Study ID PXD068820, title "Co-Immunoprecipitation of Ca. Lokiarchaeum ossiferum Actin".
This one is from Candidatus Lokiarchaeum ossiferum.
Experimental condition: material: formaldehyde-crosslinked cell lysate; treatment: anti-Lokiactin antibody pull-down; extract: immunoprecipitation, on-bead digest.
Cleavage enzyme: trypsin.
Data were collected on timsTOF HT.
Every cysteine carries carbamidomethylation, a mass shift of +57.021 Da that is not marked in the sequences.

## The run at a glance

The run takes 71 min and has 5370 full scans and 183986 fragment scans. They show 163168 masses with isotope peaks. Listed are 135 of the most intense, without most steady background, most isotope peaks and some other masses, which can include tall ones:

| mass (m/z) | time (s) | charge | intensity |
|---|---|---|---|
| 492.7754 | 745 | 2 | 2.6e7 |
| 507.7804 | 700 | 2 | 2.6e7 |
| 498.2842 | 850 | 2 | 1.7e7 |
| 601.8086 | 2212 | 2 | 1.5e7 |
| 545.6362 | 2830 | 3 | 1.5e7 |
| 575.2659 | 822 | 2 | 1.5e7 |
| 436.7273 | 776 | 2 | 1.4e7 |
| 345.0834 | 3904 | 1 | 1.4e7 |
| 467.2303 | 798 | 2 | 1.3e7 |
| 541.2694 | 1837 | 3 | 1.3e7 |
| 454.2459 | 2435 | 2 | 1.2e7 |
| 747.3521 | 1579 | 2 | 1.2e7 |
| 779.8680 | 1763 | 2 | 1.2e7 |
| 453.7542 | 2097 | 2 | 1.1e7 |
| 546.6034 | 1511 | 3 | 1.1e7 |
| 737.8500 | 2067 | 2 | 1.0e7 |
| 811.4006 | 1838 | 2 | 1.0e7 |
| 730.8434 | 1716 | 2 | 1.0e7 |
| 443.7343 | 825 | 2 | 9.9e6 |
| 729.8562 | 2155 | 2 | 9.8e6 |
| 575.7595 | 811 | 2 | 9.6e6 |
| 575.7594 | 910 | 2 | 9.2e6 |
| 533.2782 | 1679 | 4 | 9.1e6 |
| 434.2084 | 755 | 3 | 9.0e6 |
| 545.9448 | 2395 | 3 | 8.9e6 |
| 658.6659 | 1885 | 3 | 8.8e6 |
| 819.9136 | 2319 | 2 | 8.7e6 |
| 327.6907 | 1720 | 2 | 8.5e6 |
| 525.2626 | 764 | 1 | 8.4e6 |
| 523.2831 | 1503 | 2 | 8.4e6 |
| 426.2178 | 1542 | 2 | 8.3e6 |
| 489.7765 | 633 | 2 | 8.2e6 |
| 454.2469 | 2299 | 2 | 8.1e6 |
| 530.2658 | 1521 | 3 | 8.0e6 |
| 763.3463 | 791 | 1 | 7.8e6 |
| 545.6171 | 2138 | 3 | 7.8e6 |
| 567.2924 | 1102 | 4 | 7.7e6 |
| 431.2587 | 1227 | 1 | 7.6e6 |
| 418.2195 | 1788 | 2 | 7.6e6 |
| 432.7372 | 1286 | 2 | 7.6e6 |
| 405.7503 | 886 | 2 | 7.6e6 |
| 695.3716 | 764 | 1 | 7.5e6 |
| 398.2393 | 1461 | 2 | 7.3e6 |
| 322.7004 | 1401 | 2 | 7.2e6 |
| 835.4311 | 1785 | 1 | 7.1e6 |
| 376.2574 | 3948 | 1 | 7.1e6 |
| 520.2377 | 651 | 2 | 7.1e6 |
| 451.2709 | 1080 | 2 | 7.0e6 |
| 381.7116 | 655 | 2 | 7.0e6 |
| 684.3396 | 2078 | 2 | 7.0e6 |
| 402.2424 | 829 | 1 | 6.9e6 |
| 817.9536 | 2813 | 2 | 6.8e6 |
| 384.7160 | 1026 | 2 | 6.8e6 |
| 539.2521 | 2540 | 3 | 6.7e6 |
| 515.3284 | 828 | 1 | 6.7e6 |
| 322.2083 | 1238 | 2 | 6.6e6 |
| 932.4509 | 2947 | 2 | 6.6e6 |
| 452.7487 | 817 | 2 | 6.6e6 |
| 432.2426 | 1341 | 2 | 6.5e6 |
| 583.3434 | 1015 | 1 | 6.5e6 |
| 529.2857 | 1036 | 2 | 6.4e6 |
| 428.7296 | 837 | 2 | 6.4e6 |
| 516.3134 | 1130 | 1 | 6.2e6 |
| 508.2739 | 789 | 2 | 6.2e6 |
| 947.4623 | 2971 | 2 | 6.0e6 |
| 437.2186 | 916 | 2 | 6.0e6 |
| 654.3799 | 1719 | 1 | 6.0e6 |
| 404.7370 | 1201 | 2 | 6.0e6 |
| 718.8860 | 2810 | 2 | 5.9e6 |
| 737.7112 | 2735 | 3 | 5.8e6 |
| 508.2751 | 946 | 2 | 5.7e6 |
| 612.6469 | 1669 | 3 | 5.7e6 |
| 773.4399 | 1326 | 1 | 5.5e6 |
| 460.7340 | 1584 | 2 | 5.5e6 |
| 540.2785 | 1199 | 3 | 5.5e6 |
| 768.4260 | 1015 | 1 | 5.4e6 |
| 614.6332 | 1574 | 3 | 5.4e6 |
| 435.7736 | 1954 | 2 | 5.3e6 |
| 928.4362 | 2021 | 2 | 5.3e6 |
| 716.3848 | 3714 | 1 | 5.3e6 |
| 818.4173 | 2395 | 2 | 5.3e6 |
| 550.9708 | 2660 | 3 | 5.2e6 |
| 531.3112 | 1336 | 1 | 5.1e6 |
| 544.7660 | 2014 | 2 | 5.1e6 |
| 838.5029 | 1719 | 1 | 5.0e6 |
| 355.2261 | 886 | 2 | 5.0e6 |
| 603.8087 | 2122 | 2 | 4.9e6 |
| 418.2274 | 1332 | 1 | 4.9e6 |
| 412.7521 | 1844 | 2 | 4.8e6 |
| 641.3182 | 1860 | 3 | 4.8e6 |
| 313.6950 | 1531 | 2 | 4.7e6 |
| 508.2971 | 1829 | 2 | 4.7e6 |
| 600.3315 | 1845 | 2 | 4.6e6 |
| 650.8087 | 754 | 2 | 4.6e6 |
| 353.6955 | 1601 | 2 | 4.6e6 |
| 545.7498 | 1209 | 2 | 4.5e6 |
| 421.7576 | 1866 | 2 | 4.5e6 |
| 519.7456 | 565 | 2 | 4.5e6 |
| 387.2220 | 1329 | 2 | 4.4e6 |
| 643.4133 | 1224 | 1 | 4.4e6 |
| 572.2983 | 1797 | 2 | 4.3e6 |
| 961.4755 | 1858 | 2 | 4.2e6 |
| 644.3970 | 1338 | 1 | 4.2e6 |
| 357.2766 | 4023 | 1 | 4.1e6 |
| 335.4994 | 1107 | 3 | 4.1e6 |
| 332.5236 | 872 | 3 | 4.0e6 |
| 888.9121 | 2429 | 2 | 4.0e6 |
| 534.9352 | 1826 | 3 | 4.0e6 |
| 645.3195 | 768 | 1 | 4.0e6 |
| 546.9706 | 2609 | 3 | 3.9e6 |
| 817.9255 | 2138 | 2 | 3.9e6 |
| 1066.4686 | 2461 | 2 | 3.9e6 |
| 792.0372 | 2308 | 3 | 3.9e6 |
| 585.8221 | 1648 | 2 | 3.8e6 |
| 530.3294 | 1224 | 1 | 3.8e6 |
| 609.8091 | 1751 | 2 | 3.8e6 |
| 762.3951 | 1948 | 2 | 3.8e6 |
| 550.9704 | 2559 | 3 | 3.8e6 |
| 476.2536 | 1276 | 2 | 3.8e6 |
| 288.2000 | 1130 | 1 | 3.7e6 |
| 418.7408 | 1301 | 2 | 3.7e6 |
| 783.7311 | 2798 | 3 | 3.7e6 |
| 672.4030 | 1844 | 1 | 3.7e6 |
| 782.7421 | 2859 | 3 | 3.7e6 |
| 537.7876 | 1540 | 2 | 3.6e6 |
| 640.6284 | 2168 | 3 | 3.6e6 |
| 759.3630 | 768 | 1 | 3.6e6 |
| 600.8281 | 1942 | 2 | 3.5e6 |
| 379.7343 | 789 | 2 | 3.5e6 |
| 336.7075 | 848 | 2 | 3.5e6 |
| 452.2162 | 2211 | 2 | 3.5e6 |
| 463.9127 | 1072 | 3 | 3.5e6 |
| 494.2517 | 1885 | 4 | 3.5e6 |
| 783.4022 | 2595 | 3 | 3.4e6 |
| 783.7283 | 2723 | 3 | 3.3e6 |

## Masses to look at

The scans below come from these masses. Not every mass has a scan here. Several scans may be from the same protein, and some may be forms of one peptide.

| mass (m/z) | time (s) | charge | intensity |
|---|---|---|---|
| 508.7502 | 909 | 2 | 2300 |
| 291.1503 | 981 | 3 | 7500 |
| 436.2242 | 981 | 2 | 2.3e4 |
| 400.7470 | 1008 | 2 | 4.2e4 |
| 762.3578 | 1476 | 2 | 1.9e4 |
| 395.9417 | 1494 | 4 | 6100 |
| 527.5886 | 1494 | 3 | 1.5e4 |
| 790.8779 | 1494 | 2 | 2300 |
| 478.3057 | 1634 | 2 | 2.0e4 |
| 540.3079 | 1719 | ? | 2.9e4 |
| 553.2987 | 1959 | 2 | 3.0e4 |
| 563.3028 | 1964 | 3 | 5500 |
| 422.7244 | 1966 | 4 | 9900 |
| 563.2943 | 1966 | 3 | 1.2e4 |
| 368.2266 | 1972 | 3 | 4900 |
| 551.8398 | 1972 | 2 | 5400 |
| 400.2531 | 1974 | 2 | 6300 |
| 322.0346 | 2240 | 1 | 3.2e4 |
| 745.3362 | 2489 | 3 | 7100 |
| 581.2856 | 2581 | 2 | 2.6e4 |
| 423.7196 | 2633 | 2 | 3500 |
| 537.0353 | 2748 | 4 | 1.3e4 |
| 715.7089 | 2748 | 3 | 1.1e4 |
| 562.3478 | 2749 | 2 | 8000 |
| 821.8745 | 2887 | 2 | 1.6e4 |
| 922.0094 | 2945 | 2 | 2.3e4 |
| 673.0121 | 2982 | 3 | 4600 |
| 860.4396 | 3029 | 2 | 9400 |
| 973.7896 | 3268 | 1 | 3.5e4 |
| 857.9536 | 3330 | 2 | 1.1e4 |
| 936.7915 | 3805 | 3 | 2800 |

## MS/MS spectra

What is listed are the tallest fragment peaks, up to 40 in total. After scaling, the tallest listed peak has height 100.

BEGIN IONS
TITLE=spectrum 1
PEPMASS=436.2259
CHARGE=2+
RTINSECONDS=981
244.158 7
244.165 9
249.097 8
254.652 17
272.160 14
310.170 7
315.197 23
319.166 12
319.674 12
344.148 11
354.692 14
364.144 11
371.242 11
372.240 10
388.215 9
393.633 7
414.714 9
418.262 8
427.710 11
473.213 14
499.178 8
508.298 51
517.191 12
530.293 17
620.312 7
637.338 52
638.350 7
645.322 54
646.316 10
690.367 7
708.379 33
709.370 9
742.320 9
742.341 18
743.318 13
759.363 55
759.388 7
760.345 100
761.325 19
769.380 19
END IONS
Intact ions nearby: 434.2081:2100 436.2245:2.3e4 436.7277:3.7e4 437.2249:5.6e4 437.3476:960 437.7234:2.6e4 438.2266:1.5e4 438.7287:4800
Peak identities: 371.242 = y3 +VPR, 508.298 = y4 +H, 254.652 = y4^2+, 637.338 = y5 +E, 708.379 = y6 +A, 354.692 = y6^2+, 364.144 = b3 +YAE, 620.312 = y5-NH3, 310.170 = y5-H2O^2+, 690.367 = y6-H2O, 427.710 = parent-NH3^2+
Call: YAEHVPR (confidence 95%)

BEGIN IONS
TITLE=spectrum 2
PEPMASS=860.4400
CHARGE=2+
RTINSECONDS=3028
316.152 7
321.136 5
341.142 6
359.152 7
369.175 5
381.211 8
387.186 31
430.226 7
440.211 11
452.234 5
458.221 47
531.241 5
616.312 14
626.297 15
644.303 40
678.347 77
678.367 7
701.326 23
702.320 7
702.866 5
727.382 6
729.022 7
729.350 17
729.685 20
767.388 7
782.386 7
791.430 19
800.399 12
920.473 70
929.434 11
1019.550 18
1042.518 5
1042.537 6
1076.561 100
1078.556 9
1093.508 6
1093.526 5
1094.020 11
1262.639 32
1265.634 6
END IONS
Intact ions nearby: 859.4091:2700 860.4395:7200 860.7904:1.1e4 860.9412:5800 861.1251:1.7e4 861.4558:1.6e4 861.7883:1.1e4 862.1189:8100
Peak identities: 381.211 = y3 +AYK, 678.347 = y6 +PEA, 791.430 = y7 +I, 920.473 = y8 +E, 1019.550 = y9 +V, 1076.561 = y10 +G, 1262.639 = y11 +W, 702.866 = y13^2+ +AA, 767.388 = y14^2+ +E, 316.152 = b3 +SVE, 387.186 = b4 +A, 458.221 = b5 +A, 644.303 = b6 +W, 701.326 = b7 +G, 800.399 = b8 +V, 929.434 = b9 +E, 1042.518 = b10 +I, 452.234 = y8-NH3^2+, 369.175 = b4-H2O, 440.211 = b5-H2O, 626.297 = b6-H2O, 782.386 = b8-H2O, 616.312 = a6
Call: SVEAAWGVEIPEAAYK (confidence 99%)

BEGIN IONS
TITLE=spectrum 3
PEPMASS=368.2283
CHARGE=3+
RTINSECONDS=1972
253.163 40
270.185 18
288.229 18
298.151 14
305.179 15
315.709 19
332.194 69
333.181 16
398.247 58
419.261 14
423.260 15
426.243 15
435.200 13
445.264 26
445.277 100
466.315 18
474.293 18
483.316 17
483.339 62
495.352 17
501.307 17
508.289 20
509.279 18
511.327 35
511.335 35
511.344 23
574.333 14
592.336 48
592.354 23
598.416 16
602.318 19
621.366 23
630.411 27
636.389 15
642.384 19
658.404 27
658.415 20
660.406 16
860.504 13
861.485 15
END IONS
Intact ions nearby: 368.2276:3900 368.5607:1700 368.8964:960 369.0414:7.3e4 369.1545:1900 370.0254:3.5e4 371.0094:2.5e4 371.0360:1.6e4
Peak identities: 332.194 = y3 +NAK, 445.277 = y4 +I, 398.247 = b3 +LRQ, 511.335 = b4 +L, 658.404 = b5 +F, 253.163 = b2-NH3, 483.339 = a4, 630.411 = a5
Call: LRQLFINAK (confidence 98%)

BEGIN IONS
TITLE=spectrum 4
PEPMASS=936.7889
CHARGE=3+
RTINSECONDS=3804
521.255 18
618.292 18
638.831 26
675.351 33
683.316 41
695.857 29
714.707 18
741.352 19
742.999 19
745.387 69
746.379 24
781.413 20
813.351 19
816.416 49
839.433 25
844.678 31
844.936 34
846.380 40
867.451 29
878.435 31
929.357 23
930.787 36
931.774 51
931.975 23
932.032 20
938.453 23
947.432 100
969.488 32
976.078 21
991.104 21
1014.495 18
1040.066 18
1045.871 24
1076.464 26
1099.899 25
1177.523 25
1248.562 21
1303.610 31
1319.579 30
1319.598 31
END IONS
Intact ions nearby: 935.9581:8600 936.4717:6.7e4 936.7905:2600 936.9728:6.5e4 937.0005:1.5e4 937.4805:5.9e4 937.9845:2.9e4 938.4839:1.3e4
Peak identities: 683.316 = y6, 846.380 = y7 +Y, 947.432 = y8 +T, 1076.464 = y9 +E, 1177.523 = y10 +T, 1248.562 = y11 +A, 1319.598 = y12 +A, 878.435 = b7, 638.831 = b11^2+, 695.857 = b12^2+ +N, 745.387 = b13^2+ +V, 816.416 = b15^2+ +AA, 930.787 = parent-H2O^3+
Call: KVVSDYWDVIANVAATETYYCGVGK (confidence 90%)

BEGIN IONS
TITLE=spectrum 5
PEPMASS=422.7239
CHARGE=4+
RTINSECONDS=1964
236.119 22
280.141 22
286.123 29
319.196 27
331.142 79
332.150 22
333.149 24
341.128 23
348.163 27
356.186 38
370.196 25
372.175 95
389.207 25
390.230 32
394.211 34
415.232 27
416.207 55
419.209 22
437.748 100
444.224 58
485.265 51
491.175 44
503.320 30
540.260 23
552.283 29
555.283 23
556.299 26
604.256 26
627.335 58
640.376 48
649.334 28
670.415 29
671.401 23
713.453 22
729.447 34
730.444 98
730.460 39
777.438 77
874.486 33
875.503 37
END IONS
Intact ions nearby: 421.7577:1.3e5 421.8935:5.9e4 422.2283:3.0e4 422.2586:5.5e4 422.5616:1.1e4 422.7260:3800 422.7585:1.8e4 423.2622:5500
Peak identities: 319.196 = y3 +ATK, 390.230 = y4 +A, 503.320 = y5 +L, 640.376 = y6 +H, 777.438 = y7 +H, 874.486 = y8 +P, 437.748 = y8^2+, 331.142 = b3 +ICG, 444.224 = b4 +I, 604.256 = b5 +C, 372.175 = internal PHH, 491.175 = internal CGIC, 556.299 = internal PHHLA, 627.335 = internal PHHLAA
Call: ICGICPIPHHLAATK (confidence 99%)

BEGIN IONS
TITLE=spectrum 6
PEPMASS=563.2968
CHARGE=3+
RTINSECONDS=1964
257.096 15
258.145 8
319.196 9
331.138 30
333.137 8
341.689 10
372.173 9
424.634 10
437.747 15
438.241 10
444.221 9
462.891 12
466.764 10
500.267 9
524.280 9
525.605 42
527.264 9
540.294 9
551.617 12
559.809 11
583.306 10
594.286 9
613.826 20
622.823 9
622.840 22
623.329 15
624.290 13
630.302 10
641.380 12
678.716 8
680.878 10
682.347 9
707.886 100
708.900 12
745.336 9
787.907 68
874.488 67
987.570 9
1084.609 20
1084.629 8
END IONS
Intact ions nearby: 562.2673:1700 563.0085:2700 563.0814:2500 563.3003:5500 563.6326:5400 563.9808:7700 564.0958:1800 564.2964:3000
Same neutral mass as scan 5, at another charge and at about the same time. Recurring here: scan 5's b3, b4, y3, y8 and y8^2+.
Peak identities: 319.196 = y3 +ATK, 874.488 = y8, 437.747 = y8^2+, 987.570 = y9 +I, 1084.629 = y10 +P, 622.840 = y11^2+ +C, 707.886 = y13^2+ +GI, 787.907 = y14^2+ +C, 525.605 = y14^3+, 331.138 = b3 +ICG, 444.221 = b4 +I, 613.826 = y11-H2O^2+
Call: ICGICPIPHHLAATK (confidence 99%)

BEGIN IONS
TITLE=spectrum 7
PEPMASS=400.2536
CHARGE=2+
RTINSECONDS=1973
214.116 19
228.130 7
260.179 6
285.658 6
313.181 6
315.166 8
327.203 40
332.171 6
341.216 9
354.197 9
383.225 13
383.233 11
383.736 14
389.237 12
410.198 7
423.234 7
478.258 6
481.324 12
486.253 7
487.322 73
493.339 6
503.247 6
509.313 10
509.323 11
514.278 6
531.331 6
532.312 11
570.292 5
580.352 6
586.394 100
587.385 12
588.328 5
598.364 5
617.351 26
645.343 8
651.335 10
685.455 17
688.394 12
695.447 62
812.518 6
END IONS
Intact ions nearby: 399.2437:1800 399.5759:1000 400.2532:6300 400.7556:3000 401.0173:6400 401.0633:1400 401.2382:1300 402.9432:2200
Peak identities: 487.322 = y4, 586.394 = y5 +V, 685.455 = y6 +V, 214.116 = b2 +NV, 313.181 = b3 +V, 410.198 = b4-NH3, 327.203 = internal VNI, 341.216 = internal NII
Call: NVVNIIK (confidence 80%)

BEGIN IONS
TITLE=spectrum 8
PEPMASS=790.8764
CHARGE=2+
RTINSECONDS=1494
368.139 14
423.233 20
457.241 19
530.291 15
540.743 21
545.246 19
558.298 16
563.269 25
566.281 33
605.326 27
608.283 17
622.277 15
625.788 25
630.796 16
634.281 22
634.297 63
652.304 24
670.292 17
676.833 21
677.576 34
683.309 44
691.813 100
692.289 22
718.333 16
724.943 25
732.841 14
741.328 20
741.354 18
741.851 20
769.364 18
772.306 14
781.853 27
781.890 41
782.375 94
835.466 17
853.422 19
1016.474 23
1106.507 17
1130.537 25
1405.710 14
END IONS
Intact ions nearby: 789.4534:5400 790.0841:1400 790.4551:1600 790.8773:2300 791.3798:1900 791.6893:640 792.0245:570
Peak identities: 457.241 = y3 +YFK, 558.298 = y4 +T, 782.375 = y6 +SH, 853.422 = y7 +A, 1016.474 = y8 +Y, 1130.537 = y9 +N, 634.297 = y10^2+ +H, 691.813 = y11^2+ +D, 741.354 = y12^2+ +V, 625.788 = y10-NH3^2+, 683.309 = y11-NH3^2+, 732.841 = y12-NH3^2+, 1106.507 = b10-H2O, 741.851 = y12^2+ isotope
Call: VVDHNYASHTYFK (confidence 99%)

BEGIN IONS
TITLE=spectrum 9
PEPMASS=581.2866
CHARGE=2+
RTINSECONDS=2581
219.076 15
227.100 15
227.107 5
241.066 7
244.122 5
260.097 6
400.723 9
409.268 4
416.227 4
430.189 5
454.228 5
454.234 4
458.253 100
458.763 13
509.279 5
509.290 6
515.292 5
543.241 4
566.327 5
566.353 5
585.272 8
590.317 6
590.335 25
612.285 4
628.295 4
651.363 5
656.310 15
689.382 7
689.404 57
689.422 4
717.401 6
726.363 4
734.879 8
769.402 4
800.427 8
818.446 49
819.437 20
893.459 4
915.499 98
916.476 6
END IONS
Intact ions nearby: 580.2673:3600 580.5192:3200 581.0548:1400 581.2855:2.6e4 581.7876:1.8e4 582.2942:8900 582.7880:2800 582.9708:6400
Peak identities: 590.335 = y6, 689.404 = y7 +V, 818.446 = y8 +E, 915.499 = y9 +P, 458.253 = y9^2+, 400.723 = y8-H2O^2+, 454.228 = internal PEVGA, 585.272 = internal PEVGAM
Call: DMPEVGAMALK (confidence 90%)

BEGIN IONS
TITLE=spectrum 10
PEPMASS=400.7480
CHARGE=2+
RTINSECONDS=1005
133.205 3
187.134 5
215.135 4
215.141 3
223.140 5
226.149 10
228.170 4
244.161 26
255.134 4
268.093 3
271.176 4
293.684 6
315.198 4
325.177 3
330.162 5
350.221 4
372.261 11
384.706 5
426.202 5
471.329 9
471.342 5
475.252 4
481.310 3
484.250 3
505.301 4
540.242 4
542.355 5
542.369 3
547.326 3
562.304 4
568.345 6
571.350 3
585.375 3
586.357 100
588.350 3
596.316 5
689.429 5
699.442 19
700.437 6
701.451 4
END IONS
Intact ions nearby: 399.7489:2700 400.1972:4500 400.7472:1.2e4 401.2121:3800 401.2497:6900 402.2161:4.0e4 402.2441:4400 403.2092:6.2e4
Peak identities: 244.161 = y2 +PK, 372.261 = y3 +K, 471.329 = y4 +V, 586.357 = y5 +D, 293.684 = y5^2+, 699.442 = y6 +L, 350.221 = y6^2+, 215.141 = b2 +TL, 330.162 = b3 +D, 568.345 = y5-H2O, 228.170 = internal VK
Call: TLDVKPK (confidence 99%)

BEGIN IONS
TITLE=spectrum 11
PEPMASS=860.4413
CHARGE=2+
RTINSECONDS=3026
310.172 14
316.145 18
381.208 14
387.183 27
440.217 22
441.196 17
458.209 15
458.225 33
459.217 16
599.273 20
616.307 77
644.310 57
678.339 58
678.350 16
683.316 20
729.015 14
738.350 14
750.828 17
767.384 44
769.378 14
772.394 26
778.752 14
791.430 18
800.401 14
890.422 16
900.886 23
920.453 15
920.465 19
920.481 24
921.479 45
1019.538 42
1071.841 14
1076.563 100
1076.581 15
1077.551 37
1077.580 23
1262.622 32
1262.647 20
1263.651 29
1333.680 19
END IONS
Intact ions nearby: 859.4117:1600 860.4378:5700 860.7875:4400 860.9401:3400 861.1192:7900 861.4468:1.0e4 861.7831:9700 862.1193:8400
The same precursor as scan 2 and at about the same time. Recurring here: scan 2's y3, y6, y7, y8, y9, y10, y11 and y14^2+.
Peak identities: 310.172 = y2 +YK, 381.208 = y3 +A, 678.350 = y6 +PEA, 791.430 = y7 +I, 920.465 = y8 +E, 1019.538 = y9 +V, 1076.563 = y10 +G, 1262.647 = y11 +W, 1333.680 = y12 +A, 767.384 = y14^2+ +EA, 316.145 = b3 +SVE, 387.183 = b4 +A, 458.225 = b5 +A, 644.310 = b6 +W, 800.401 = b8 +GV, 440.217 = b5-H2O, 683.316 = b7-H2O, 616.307 = a6, 772.394 = a8, 1263.651 = y11 isotope
Call: SVEAAWGVEIPEAAYK (confidence 99%)

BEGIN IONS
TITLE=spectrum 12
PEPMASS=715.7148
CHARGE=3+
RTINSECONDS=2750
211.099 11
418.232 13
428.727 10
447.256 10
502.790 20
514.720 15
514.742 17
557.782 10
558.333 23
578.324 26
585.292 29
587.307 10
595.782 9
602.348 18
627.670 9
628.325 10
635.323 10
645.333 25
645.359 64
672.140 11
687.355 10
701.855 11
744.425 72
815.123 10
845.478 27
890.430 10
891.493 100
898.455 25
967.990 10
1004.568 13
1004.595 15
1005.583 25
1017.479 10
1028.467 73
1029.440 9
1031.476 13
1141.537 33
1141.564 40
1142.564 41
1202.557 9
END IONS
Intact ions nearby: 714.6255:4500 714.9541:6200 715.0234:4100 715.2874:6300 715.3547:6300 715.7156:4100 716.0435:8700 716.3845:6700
Peak identities: 558.333 = y5, 645.359 = y6 +S, 744.425 = y7 +V, 891.493 = y8 +F, 1004.568 = y9 +I, 502.790 = y9^2+, 898.455 = y16^2+, 578.324 = b5, 1028.467 = b9, 514.742 = b9^2+, 1141.564 = b10 +I, 628.325 = y6-NH3, 1142.564 = b10 isotope
Call: IVHDIYDGDIIFVSPEGKK (confidence 90%)

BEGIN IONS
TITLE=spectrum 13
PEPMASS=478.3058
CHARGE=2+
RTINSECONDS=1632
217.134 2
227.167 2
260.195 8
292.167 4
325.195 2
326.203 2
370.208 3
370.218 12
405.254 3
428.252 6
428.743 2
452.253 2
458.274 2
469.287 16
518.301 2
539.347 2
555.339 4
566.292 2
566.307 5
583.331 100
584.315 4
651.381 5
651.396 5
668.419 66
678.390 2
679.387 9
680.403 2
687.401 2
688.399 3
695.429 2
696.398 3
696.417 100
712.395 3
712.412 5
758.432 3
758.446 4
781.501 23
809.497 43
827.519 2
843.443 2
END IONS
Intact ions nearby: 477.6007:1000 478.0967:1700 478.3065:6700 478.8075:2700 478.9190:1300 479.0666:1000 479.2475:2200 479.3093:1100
Peak identities: 260.195 = y2 +IK, 370.218 = b3 +RNV, 469.287 = b4 +V, 583.331 = b5 +N, 292.167 = b5^2+, 696.417 = b6 +I, 809.497 = b7 +I, 405.254 = b7^2+, 452.253 = b4-NH3, 566.307 = b5-NH3, 679.387 = b6-NH3, 555.339 = a5, 668.419 = a6, 781.501 = a7
Call: RNVVNIIK (confidence 98%)

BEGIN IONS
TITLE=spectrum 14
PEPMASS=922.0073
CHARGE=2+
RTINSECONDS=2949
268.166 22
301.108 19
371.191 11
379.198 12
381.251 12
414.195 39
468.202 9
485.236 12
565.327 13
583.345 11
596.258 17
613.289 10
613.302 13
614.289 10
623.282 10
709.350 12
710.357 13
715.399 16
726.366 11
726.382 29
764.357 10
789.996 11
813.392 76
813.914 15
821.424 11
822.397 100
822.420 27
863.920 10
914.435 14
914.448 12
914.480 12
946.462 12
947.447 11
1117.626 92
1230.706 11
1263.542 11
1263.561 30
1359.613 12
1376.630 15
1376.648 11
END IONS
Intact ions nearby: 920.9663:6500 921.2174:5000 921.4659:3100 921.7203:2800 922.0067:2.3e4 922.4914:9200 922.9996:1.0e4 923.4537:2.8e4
Peak identities: 1117.626 = y9, 1230.706 = y10 +I, 715.399 = y12^2+ +AQ, 414.195 = b4, 485.236 = b5 +A, 613.289 = b6 +Q, 726.382 = b7 +I, 468.202 = b5-NH3, 596.258 = b6-NH3, 709.350 = b7-NH3, 371.191 = internal EQL
Call: DANIAQIPEQLEFVKK (confidence 90%)

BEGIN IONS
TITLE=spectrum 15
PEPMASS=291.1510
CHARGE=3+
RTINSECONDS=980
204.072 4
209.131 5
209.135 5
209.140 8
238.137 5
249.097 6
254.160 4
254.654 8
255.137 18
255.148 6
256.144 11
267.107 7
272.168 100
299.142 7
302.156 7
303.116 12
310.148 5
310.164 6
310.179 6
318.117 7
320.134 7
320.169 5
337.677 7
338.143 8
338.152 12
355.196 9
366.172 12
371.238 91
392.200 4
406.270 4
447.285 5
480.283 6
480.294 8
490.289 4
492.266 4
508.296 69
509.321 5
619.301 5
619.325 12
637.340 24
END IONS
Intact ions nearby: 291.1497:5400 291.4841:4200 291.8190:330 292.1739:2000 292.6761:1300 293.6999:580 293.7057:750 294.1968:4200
The same neutral mass as scan 1, at another charge and at about the same time. The peaks in common include scan 1's y3, y4, y4^2+ and y5.
Peak identities: 272.168 = y2 +PR, 371.238 = y3 +V, 508.296 = y4 +H, 254.654 = y4^2+, 637.340 = y5 +E, 254.160 = y2-H2O, 255.148 = y2-NH3, 490.289 = y4-H2O, 619.325 = y5-H2O, 310.164 = y5-H2O^2+, 249.097 = internal EH-H2O, 267.107 = internal EH, 320.134 = internal AEH-H2O, 338.143 = internal AEH, 366.172 = internal EHV
Call: YAEHVPR (confidence 99%)

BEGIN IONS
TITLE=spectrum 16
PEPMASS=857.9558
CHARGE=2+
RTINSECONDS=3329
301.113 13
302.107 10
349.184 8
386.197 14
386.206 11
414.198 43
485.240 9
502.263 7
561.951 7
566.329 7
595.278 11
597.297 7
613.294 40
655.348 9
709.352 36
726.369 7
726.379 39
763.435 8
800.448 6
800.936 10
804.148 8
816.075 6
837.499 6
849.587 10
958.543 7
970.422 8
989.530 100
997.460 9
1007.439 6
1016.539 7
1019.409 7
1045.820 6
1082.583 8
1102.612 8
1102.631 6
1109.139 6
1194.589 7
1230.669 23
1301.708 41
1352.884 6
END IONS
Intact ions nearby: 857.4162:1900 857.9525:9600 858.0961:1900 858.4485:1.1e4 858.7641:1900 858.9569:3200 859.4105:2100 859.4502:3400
Relative to scan 14, the neutral mass is about 128.10 Da lighter. Shared peaks include scan 14's b4, b5, b6 and b7. Shifted by that mass: that scan's y9 to 989.530 (y8 here), y10 to 1102.612 (y9 here).
Peak identities: 763.435 = y6, 989.530 = y8 +PE, 1102.612 = y9 +I, 1230.669 = y10 +Q, 1301.708 = y11 +A, 800.448 = y14^2+ +ANI, 301.113 = b3 +DAN, 414.198 = b4 +I, 485.240 = b5 +A, 613.294 = b6 +Q, 726.379 = b7 +I, 595.278 = b6-H2O, 709.352 = b7-NH3, 386.206 = a4
Call: DANIAQIPEQLEFVK (confidence 99%)

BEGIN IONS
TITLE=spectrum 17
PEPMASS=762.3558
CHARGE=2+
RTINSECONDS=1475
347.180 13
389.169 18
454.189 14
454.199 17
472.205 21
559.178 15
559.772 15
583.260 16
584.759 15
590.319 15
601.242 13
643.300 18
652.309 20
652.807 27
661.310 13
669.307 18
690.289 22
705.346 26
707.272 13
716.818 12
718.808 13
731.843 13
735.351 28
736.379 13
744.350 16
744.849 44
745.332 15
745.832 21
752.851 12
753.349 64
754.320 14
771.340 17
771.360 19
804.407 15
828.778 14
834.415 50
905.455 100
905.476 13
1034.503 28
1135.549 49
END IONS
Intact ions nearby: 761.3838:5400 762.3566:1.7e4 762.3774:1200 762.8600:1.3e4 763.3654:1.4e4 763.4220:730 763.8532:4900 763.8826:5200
Peak identities: 735.351 = y7, 834.415 = y8 +V, 905.455 = y9 +A, 1034.503 = y10 +E, 1135.549 = y11 +T, 389.169 = b4, 690.289 = b7 +TEA, 559.772 = y11-NH3^2+, 472.205 = b5-H2O, 601.242 = b6-H2O, 771.360 = b8-H2O, 753.349 = parent-H2O^2+
Call: GETTTEAVDTATAEK (confidence 40%)

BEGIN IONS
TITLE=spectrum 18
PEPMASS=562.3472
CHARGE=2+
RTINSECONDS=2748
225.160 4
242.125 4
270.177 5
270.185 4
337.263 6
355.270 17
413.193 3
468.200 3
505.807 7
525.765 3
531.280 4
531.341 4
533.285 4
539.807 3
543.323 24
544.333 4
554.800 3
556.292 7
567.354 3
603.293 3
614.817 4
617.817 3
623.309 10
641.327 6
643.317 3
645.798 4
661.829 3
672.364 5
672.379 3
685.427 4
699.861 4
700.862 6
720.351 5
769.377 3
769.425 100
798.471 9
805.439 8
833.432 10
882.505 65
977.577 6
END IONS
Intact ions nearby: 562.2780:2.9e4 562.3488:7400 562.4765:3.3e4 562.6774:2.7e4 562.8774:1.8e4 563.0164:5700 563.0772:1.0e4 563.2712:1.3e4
Peak identities: 543.323 = y4, 672.379 = y5 +E, 769.425 = y6 +P, 882.505 = y7 +L, 505.807 = y8^2+ +K, 355.270 = b3 +LKL, 977.577 = b8, 225.160 = b2-NH3, 337.263 = b3-H2O
Call: LKLPEPWIK (confidence 99%)

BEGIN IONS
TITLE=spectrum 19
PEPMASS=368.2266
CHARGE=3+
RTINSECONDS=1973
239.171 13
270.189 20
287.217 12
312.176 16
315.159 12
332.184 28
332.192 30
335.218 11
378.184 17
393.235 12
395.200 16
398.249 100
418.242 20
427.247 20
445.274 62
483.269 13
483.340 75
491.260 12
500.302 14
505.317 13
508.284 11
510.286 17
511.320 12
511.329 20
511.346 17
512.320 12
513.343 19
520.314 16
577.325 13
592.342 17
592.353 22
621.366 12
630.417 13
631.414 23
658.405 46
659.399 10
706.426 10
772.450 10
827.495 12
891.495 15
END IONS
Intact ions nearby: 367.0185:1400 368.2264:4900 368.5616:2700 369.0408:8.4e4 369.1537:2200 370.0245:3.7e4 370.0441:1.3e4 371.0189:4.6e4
The same precursor as scan 3 and at about the same time. Recurring here: that scan's b3, b4, b5, y3 and y4.
Peak identities: 332.192 = y3 +NAK, 445.274 = y4 +I, 592.342 = y5 +F, 270.189 = b2 +LR, 398.249 = b3 +Q, 511.329 = b4 +L, 658.405 = b5 +F, 315.159 = y3-NH3, 483.340 = a4
Call: LRQLFINAK (confidence 98%)

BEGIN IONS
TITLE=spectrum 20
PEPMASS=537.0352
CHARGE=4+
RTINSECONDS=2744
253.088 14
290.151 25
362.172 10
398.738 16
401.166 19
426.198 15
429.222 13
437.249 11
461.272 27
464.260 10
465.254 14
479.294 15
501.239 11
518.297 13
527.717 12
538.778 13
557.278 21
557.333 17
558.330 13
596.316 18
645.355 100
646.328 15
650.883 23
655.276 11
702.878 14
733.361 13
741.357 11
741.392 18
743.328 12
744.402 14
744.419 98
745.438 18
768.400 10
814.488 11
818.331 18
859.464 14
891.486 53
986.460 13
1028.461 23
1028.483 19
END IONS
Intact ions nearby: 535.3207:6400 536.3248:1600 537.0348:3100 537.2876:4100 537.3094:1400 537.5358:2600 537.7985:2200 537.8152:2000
Same neutral mass as scan 12, at another charge and at about the same time. Shared peaks include scan 12's b9, y5, y6, y7 and y8.
Peak identities: 461.272 = y4, 558.330 = y5 +P, 645.355 = y6 +S, 744.419 = y7 +V, 891.486 = y8 +F, 702.878 = y13^2+, 465.254 = b4, 741.392 = b6 +IY, 1028.461 = b9 +DGD, 437.249 = y8-H2O^2+, 401.166 = internal DGDI
Call: IVHDIYDGDIIFVSPEGKK (confidence 90%)

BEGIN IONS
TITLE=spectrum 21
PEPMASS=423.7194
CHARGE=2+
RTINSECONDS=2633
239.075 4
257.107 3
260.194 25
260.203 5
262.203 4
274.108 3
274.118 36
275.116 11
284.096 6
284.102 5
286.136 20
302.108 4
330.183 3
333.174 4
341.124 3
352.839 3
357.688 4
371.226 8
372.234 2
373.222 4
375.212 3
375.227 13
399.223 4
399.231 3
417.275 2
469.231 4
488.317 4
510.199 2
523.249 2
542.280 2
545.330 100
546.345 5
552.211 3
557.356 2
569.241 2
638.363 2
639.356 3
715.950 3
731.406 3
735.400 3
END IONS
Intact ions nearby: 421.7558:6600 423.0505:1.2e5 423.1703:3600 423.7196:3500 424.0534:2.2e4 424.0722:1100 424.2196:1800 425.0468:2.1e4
Peak identities: 260.194 = y2 +IK, 375.227 = y3 +D, 488.317 = y4 +I, 545.330 = y5 +G, 731.406 = y6 +W, 302.108 = b2 +DW, 357.688 = y6-NH3^2+, 284.102 = b2-H2O, 341.124 = b3-H2O, 569.241 = b5-H2O, 274.118 = a2, 399.223 = internal GIDI
Call: DWGIDIK (confidence 99%)

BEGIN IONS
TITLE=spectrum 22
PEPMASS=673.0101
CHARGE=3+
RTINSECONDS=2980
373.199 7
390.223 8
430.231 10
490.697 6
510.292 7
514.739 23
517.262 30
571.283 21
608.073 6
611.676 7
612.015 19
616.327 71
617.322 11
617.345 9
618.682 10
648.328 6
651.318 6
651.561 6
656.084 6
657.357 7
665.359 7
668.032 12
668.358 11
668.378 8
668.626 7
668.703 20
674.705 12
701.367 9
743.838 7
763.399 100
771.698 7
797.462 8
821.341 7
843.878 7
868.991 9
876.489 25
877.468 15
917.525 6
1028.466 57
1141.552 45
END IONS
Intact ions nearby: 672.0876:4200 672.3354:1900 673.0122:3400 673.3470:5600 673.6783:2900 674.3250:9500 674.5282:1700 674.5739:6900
Against scan 20, the neutral mass is about 128.10 Da lighter. Shared peaks include that scan's b9. Shifted by that mass: that scan's y5 to 430.231 (y4 here), y6 to 517.262 (y5 here), y7 to 616.327 (y6 here), y8 to 763.399 (y7 here).
Peak identities: 430.231 = y4, 517.262 = y5 +S, 616.327 = y6 +V, 763.399 = y7 +F, 876.489 = y8 +I, 1028.466 = b9, 514.739 = b9^2+, 1141.552 = b10 +I, 571.283 = b10^2+, 701.367 = b12^2+ +IF, 373.199 = y7-H2O^2+
Call: IVHDIYDGDIIFVSPEGK (confidence 90%)

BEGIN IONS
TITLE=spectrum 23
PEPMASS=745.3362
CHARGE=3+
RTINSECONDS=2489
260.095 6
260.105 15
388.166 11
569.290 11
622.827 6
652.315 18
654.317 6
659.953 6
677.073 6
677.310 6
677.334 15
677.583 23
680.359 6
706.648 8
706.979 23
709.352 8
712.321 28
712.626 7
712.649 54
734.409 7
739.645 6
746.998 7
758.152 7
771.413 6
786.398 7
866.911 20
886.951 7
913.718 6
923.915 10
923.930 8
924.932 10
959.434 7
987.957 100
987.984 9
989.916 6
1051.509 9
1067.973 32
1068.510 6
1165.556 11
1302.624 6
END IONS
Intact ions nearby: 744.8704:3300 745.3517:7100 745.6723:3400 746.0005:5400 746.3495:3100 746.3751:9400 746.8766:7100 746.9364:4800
Peak identities: 569.290 = y4, 1051.509 = y8, 1165.556 = y9 +N, 1302.624 = y10 +H, 786.398 = y13^2+ +GVI, 923.930 = y15^2+ +DC, 959.434 = y16^2+ +A, 987.957 = y17^2+ +G, 1067.973 = y18^2+ +C, 712.321 = y18^3+, 260.105 = b2 +VC, 388.166 = b4 +GA
Call: VCGADCGVIHNTFAYHWAR (confidence 99%)

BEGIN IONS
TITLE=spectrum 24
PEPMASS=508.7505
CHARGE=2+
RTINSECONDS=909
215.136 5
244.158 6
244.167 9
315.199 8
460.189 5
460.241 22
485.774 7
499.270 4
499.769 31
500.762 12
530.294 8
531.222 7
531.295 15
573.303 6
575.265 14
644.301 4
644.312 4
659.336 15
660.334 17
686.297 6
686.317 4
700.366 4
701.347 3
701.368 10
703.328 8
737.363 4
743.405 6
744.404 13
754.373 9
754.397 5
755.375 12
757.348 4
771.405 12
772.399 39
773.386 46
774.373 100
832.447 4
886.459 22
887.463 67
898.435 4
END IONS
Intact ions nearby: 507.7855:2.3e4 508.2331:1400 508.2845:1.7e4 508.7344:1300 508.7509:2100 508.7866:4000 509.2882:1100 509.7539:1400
Peak identities: 460.241 = y4, 575.265 = y5 +D, 703.328 = y6 +Q, 774.373 = y7 +A, 887.463 = y8 +I, 686.297 = y6-NH3, 757.348 = y7-NH3, 215.136 = a2
Call: EIAQDPSEK (confidence 99%)
Probably mixed in: KLNESQAPK, charge 2, m/z 507.78; its peaks: 244.167 = y2, 530.294 = y5, 659.336 = y6, 700.366 = b6, 771.405 = b7, 773.386 = y7

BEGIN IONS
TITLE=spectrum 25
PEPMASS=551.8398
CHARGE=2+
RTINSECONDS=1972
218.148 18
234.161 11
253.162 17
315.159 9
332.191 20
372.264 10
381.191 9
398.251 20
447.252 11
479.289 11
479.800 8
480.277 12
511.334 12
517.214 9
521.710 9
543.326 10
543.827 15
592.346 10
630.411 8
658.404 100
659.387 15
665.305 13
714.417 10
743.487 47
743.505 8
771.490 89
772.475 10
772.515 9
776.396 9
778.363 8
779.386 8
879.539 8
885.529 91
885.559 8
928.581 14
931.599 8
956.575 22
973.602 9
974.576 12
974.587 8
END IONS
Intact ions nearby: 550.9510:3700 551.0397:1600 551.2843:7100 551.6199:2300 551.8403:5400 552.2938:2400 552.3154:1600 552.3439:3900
Same neutral mass as scan 3, in a different charge state and at about the same time. Recurring here: scan 3's b3, b4, b5 and y3.
Peak identities: 218.148 = y2 +AK, 332.191 = y3 +N, 592.346 = y5 +FI, 398.251 = b3 +LRQ, 511.334 = b4 +L, 658.404 = b5 +F, 771.490 = b6 +I, 885.529 = b7 +N, 956.575 = b8 +A, 253.162 = b2-NH3, 630.411 = a5, 543.326 = parent-NH3^2+
Call: LRQLFINAK (confidence 99%)

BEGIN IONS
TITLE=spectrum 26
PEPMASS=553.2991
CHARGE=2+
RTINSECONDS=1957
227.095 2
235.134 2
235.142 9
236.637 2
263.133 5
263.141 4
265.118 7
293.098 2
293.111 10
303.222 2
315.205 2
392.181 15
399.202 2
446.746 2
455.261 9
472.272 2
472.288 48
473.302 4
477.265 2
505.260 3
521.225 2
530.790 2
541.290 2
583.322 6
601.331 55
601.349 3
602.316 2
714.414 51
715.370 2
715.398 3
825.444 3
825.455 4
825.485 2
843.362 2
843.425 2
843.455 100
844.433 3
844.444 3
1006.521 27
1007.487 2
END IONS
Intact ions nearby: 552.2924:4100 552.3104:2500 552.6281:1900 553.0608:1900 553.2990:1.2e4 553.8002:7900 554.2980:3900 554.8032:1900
Peak identities: 472.288 = y4, 601.331 = y5 +E, 714.414 = y6 +I, 843.455 = y7 +E, 1006.521 = y8 +Y, 263.141 = b2 +VY, 392.181 = b3 +E, 505.260 = b4 +I, 455.261 = y4-NH3, 583.322 = y5-H2O, 825.444 = y7-H2O, 235.142 = a2, 265.118 = internal YE-CO, 293.111 = internal YE
Call: VYEIEPVTR (confidence 99%)

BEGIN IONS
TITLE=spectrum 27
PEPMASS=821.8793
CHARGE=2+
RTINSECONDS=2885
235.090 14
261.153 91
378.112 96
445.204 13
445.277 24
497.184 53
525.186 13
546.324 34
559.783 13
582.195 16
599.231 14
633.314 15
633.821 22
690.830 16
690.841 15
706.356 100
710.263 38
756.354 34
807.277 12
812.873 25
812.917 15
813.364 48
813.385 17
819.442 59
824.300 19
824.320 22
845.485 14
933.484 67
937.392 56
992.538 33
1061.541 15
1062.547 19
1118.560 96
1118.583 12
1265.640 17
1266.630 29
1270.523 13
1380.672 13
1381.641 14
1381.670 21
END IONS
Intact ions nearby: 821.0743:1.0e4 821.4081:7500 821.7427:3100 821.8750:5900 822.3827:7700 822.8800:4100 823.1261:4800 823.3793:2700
Peak identities: 261.153 = y3 +GGK, 445.277 = y5 +AI, 546.324 = y6 +T, 706.356 = y7 +C, 819.442 = y8 +I, 933.484 = y9 +N, 1061.541 = y10 +Q, 1118.560 = y11 +G, 559.783 = y11^2+, 1265.640 = y12 +F, 633.314 = y12^2+, 1380.672 = y13 +D, 690.830 = y13^2+, 756.354 = y14^2+ +M, 378.112 = b3 +MMD, 525.186 = b4 +F, 582.195 = b5 +G, 710.263 = b6 +Q, 824.300 = b7 +N, 937.392 = b8 +I, 807.277 = b7-NH3, 235.090 = a2, 812.873 = parent-H2O^2+, 813.364 = parent-NH3^2+, 633.821 = y12^2+ isotope, 1062.547 = y10 isotope, 1381.670 = y13 isotope
Call: MMDFGQNICTAIGGK (confidence 99%)

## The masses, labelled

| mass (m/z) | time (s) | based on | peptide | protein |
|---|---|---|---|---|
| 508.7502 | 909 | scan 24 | EIAQDPSEK | Stomatin (A0ABY6HMU4) |
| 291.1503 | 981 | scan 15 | YAEHVPR | F420-non-reducing hydrogenase vhc subunit A (A0ABY6HPB6) |
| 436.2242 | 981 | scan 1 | YAEHVPR | F420-non-reducing hydrogenase vhc subunit A (A0ABY6HPB6) |
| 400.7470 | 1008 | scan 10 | TLDVKPK | F420-non-reducing hydrogenase vhc subunit A (A0ABY6HPB6) |
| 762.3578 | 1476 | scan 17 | GETTTEAVDTATAEK (only a guess) | - |
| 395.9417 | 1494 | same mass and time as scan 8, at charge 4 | VVDHNYASHTYFK | F420-non-reducing hydrogenase vhc subunit A (A0ABY6HPB6) |
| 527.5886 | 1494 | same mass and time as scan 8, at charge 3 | VVDHNYASHTYFK | F420-non-reducing hydrogenase vhc subunit A (A0ABY6HPB6) |
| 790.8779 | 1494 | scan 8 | VVDHNYASHTYFK | F420-non-reducing hydrogenase vhc subunit A (A0ABY6HPB6) |
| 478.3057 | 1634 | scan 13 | RNVVNIIK | F420-non-reducing hydrogenase vhc subunit A (A0ABY6HPB6) |
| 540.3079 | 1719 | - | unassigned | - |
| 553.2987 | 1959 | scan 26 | VYEIEPVTR | F420-non-reducing hydrogenase vhc subunit A (A0ABY6HPB6) |
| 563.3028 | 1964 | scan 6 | ICGICPIPHHLAATK | F420-non-reducing hydrogenase vhc subunit A (A0ABY6HPB6) |
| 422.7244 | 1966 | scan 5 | ICGICPIPHHLAATK | F420-non-reducing hydrogenase vhc subunit A (A0ABY6HPB6) |
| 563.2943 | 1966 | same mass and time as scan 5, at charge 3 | ICGICPIPHHLAATK | F420-non-reducing hydrogenase vhc subunit A (A0ABY6HPB6) |
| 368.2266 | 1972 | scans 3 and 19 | LRQLFINAK | F420-non-reducing hydrogenase vhc subunit A (A0ABY6HPB6) |
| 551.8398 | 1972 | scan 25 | LRQLFINAK | F420-non-reducing hydrogenase vhc subunit A (A0ABY6HPB6) |
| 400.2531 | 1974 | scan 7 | NVVNIIK (uncertain) | F420-non-reducing hydrogenase vhc subunit A (A0ABY6HPB6), if the peptide is right |
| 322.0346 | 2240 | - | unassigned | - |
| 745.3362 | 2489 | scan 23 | VCGADCGVIHNTFAYHWAR | F420-non-reducing hydrogenase vhc subunit A (A0ABY6HPB6) |
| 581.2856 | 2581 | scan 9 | DMPEVGAMALK | F420-non-reducing hydrogenase vhc subunit A (A0ABY6HPB6) |
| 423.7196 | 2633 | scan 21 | DWGIDIK | Stomatin (A0ABY6HMU4) |
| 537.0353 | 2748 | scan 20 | IVHDIYDGDIIFVSPEGKK | F420-non-reducing hydrogenase vhc subunit A (A0ABY6HPB6) |
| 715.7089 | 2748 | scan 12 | IVHDIYDGDIIFVSPEGKK | F420-non-reducing hydrogenase vhc subunit A (A0ABY6HPB6) |
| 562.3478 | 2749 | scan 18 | LKLPEPWIK | F420-non-reducing hydrogenase vhc subunit A (A0ABY6HPB6) |
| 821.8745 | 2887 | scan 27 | MMDFGQNICTAIGGK | F420-non-reducing hydrogenase vhc subunit A (A0ABY6HPB6) |
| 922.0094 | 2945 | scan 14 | DANIAQIPEQLEFVKK | F420-non-reducing hydrogenase vhc subunit A (A0ABY6HPB6) |
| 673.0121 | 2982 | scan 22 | IVHDIYDGDIIFVSPEGK | F420-non-reducing hydrogenase vhc subunit A (A0ABY6HPB6) |
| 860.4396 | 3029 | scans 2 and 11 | SVEAAWGVEIPEAAYK | F420-non-reducing hydrogenase vhc subunit A (A0ABY6HPB6) |
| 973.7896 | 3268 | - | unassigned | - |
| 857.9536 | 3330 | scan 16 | DANIAQIPEQLEFVK | F420-non-reducing hydrogenase vhc subunit A (A0ABY6HPB6) |
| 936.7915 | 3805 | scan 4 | KVVSDYWDVIANVAATETYYCGVGK | F420-non-reducing hydrogenase vhc subunit A (A0ABY6HPB6) |

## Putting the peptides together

- Scans 1, 2, 3, 4, 5, 6, 8, 9, 10, 11, 12, 13, 14, 15, 16, 18, 19, 20, 22, 23, 25, 26 and 27: 17 peptides of F420-non-reducing hydrogenase vhc subunit A (NEF87_001639, A0ABY6HPB6). These scans cover residues 6-14, 53-59, 64-103, 131-164, 186-201, 208-232, 238-256, 272-284, 323-341, 368-374 and 437-445 of its 445 residues. Scan 7 may belong here too.
- Scans 21 and 24: 2 peptides of Stomatin (NEF87_001005, A0ABY6HMU4). These scans cover residues 157-163 and 231-239 of its 261 residues.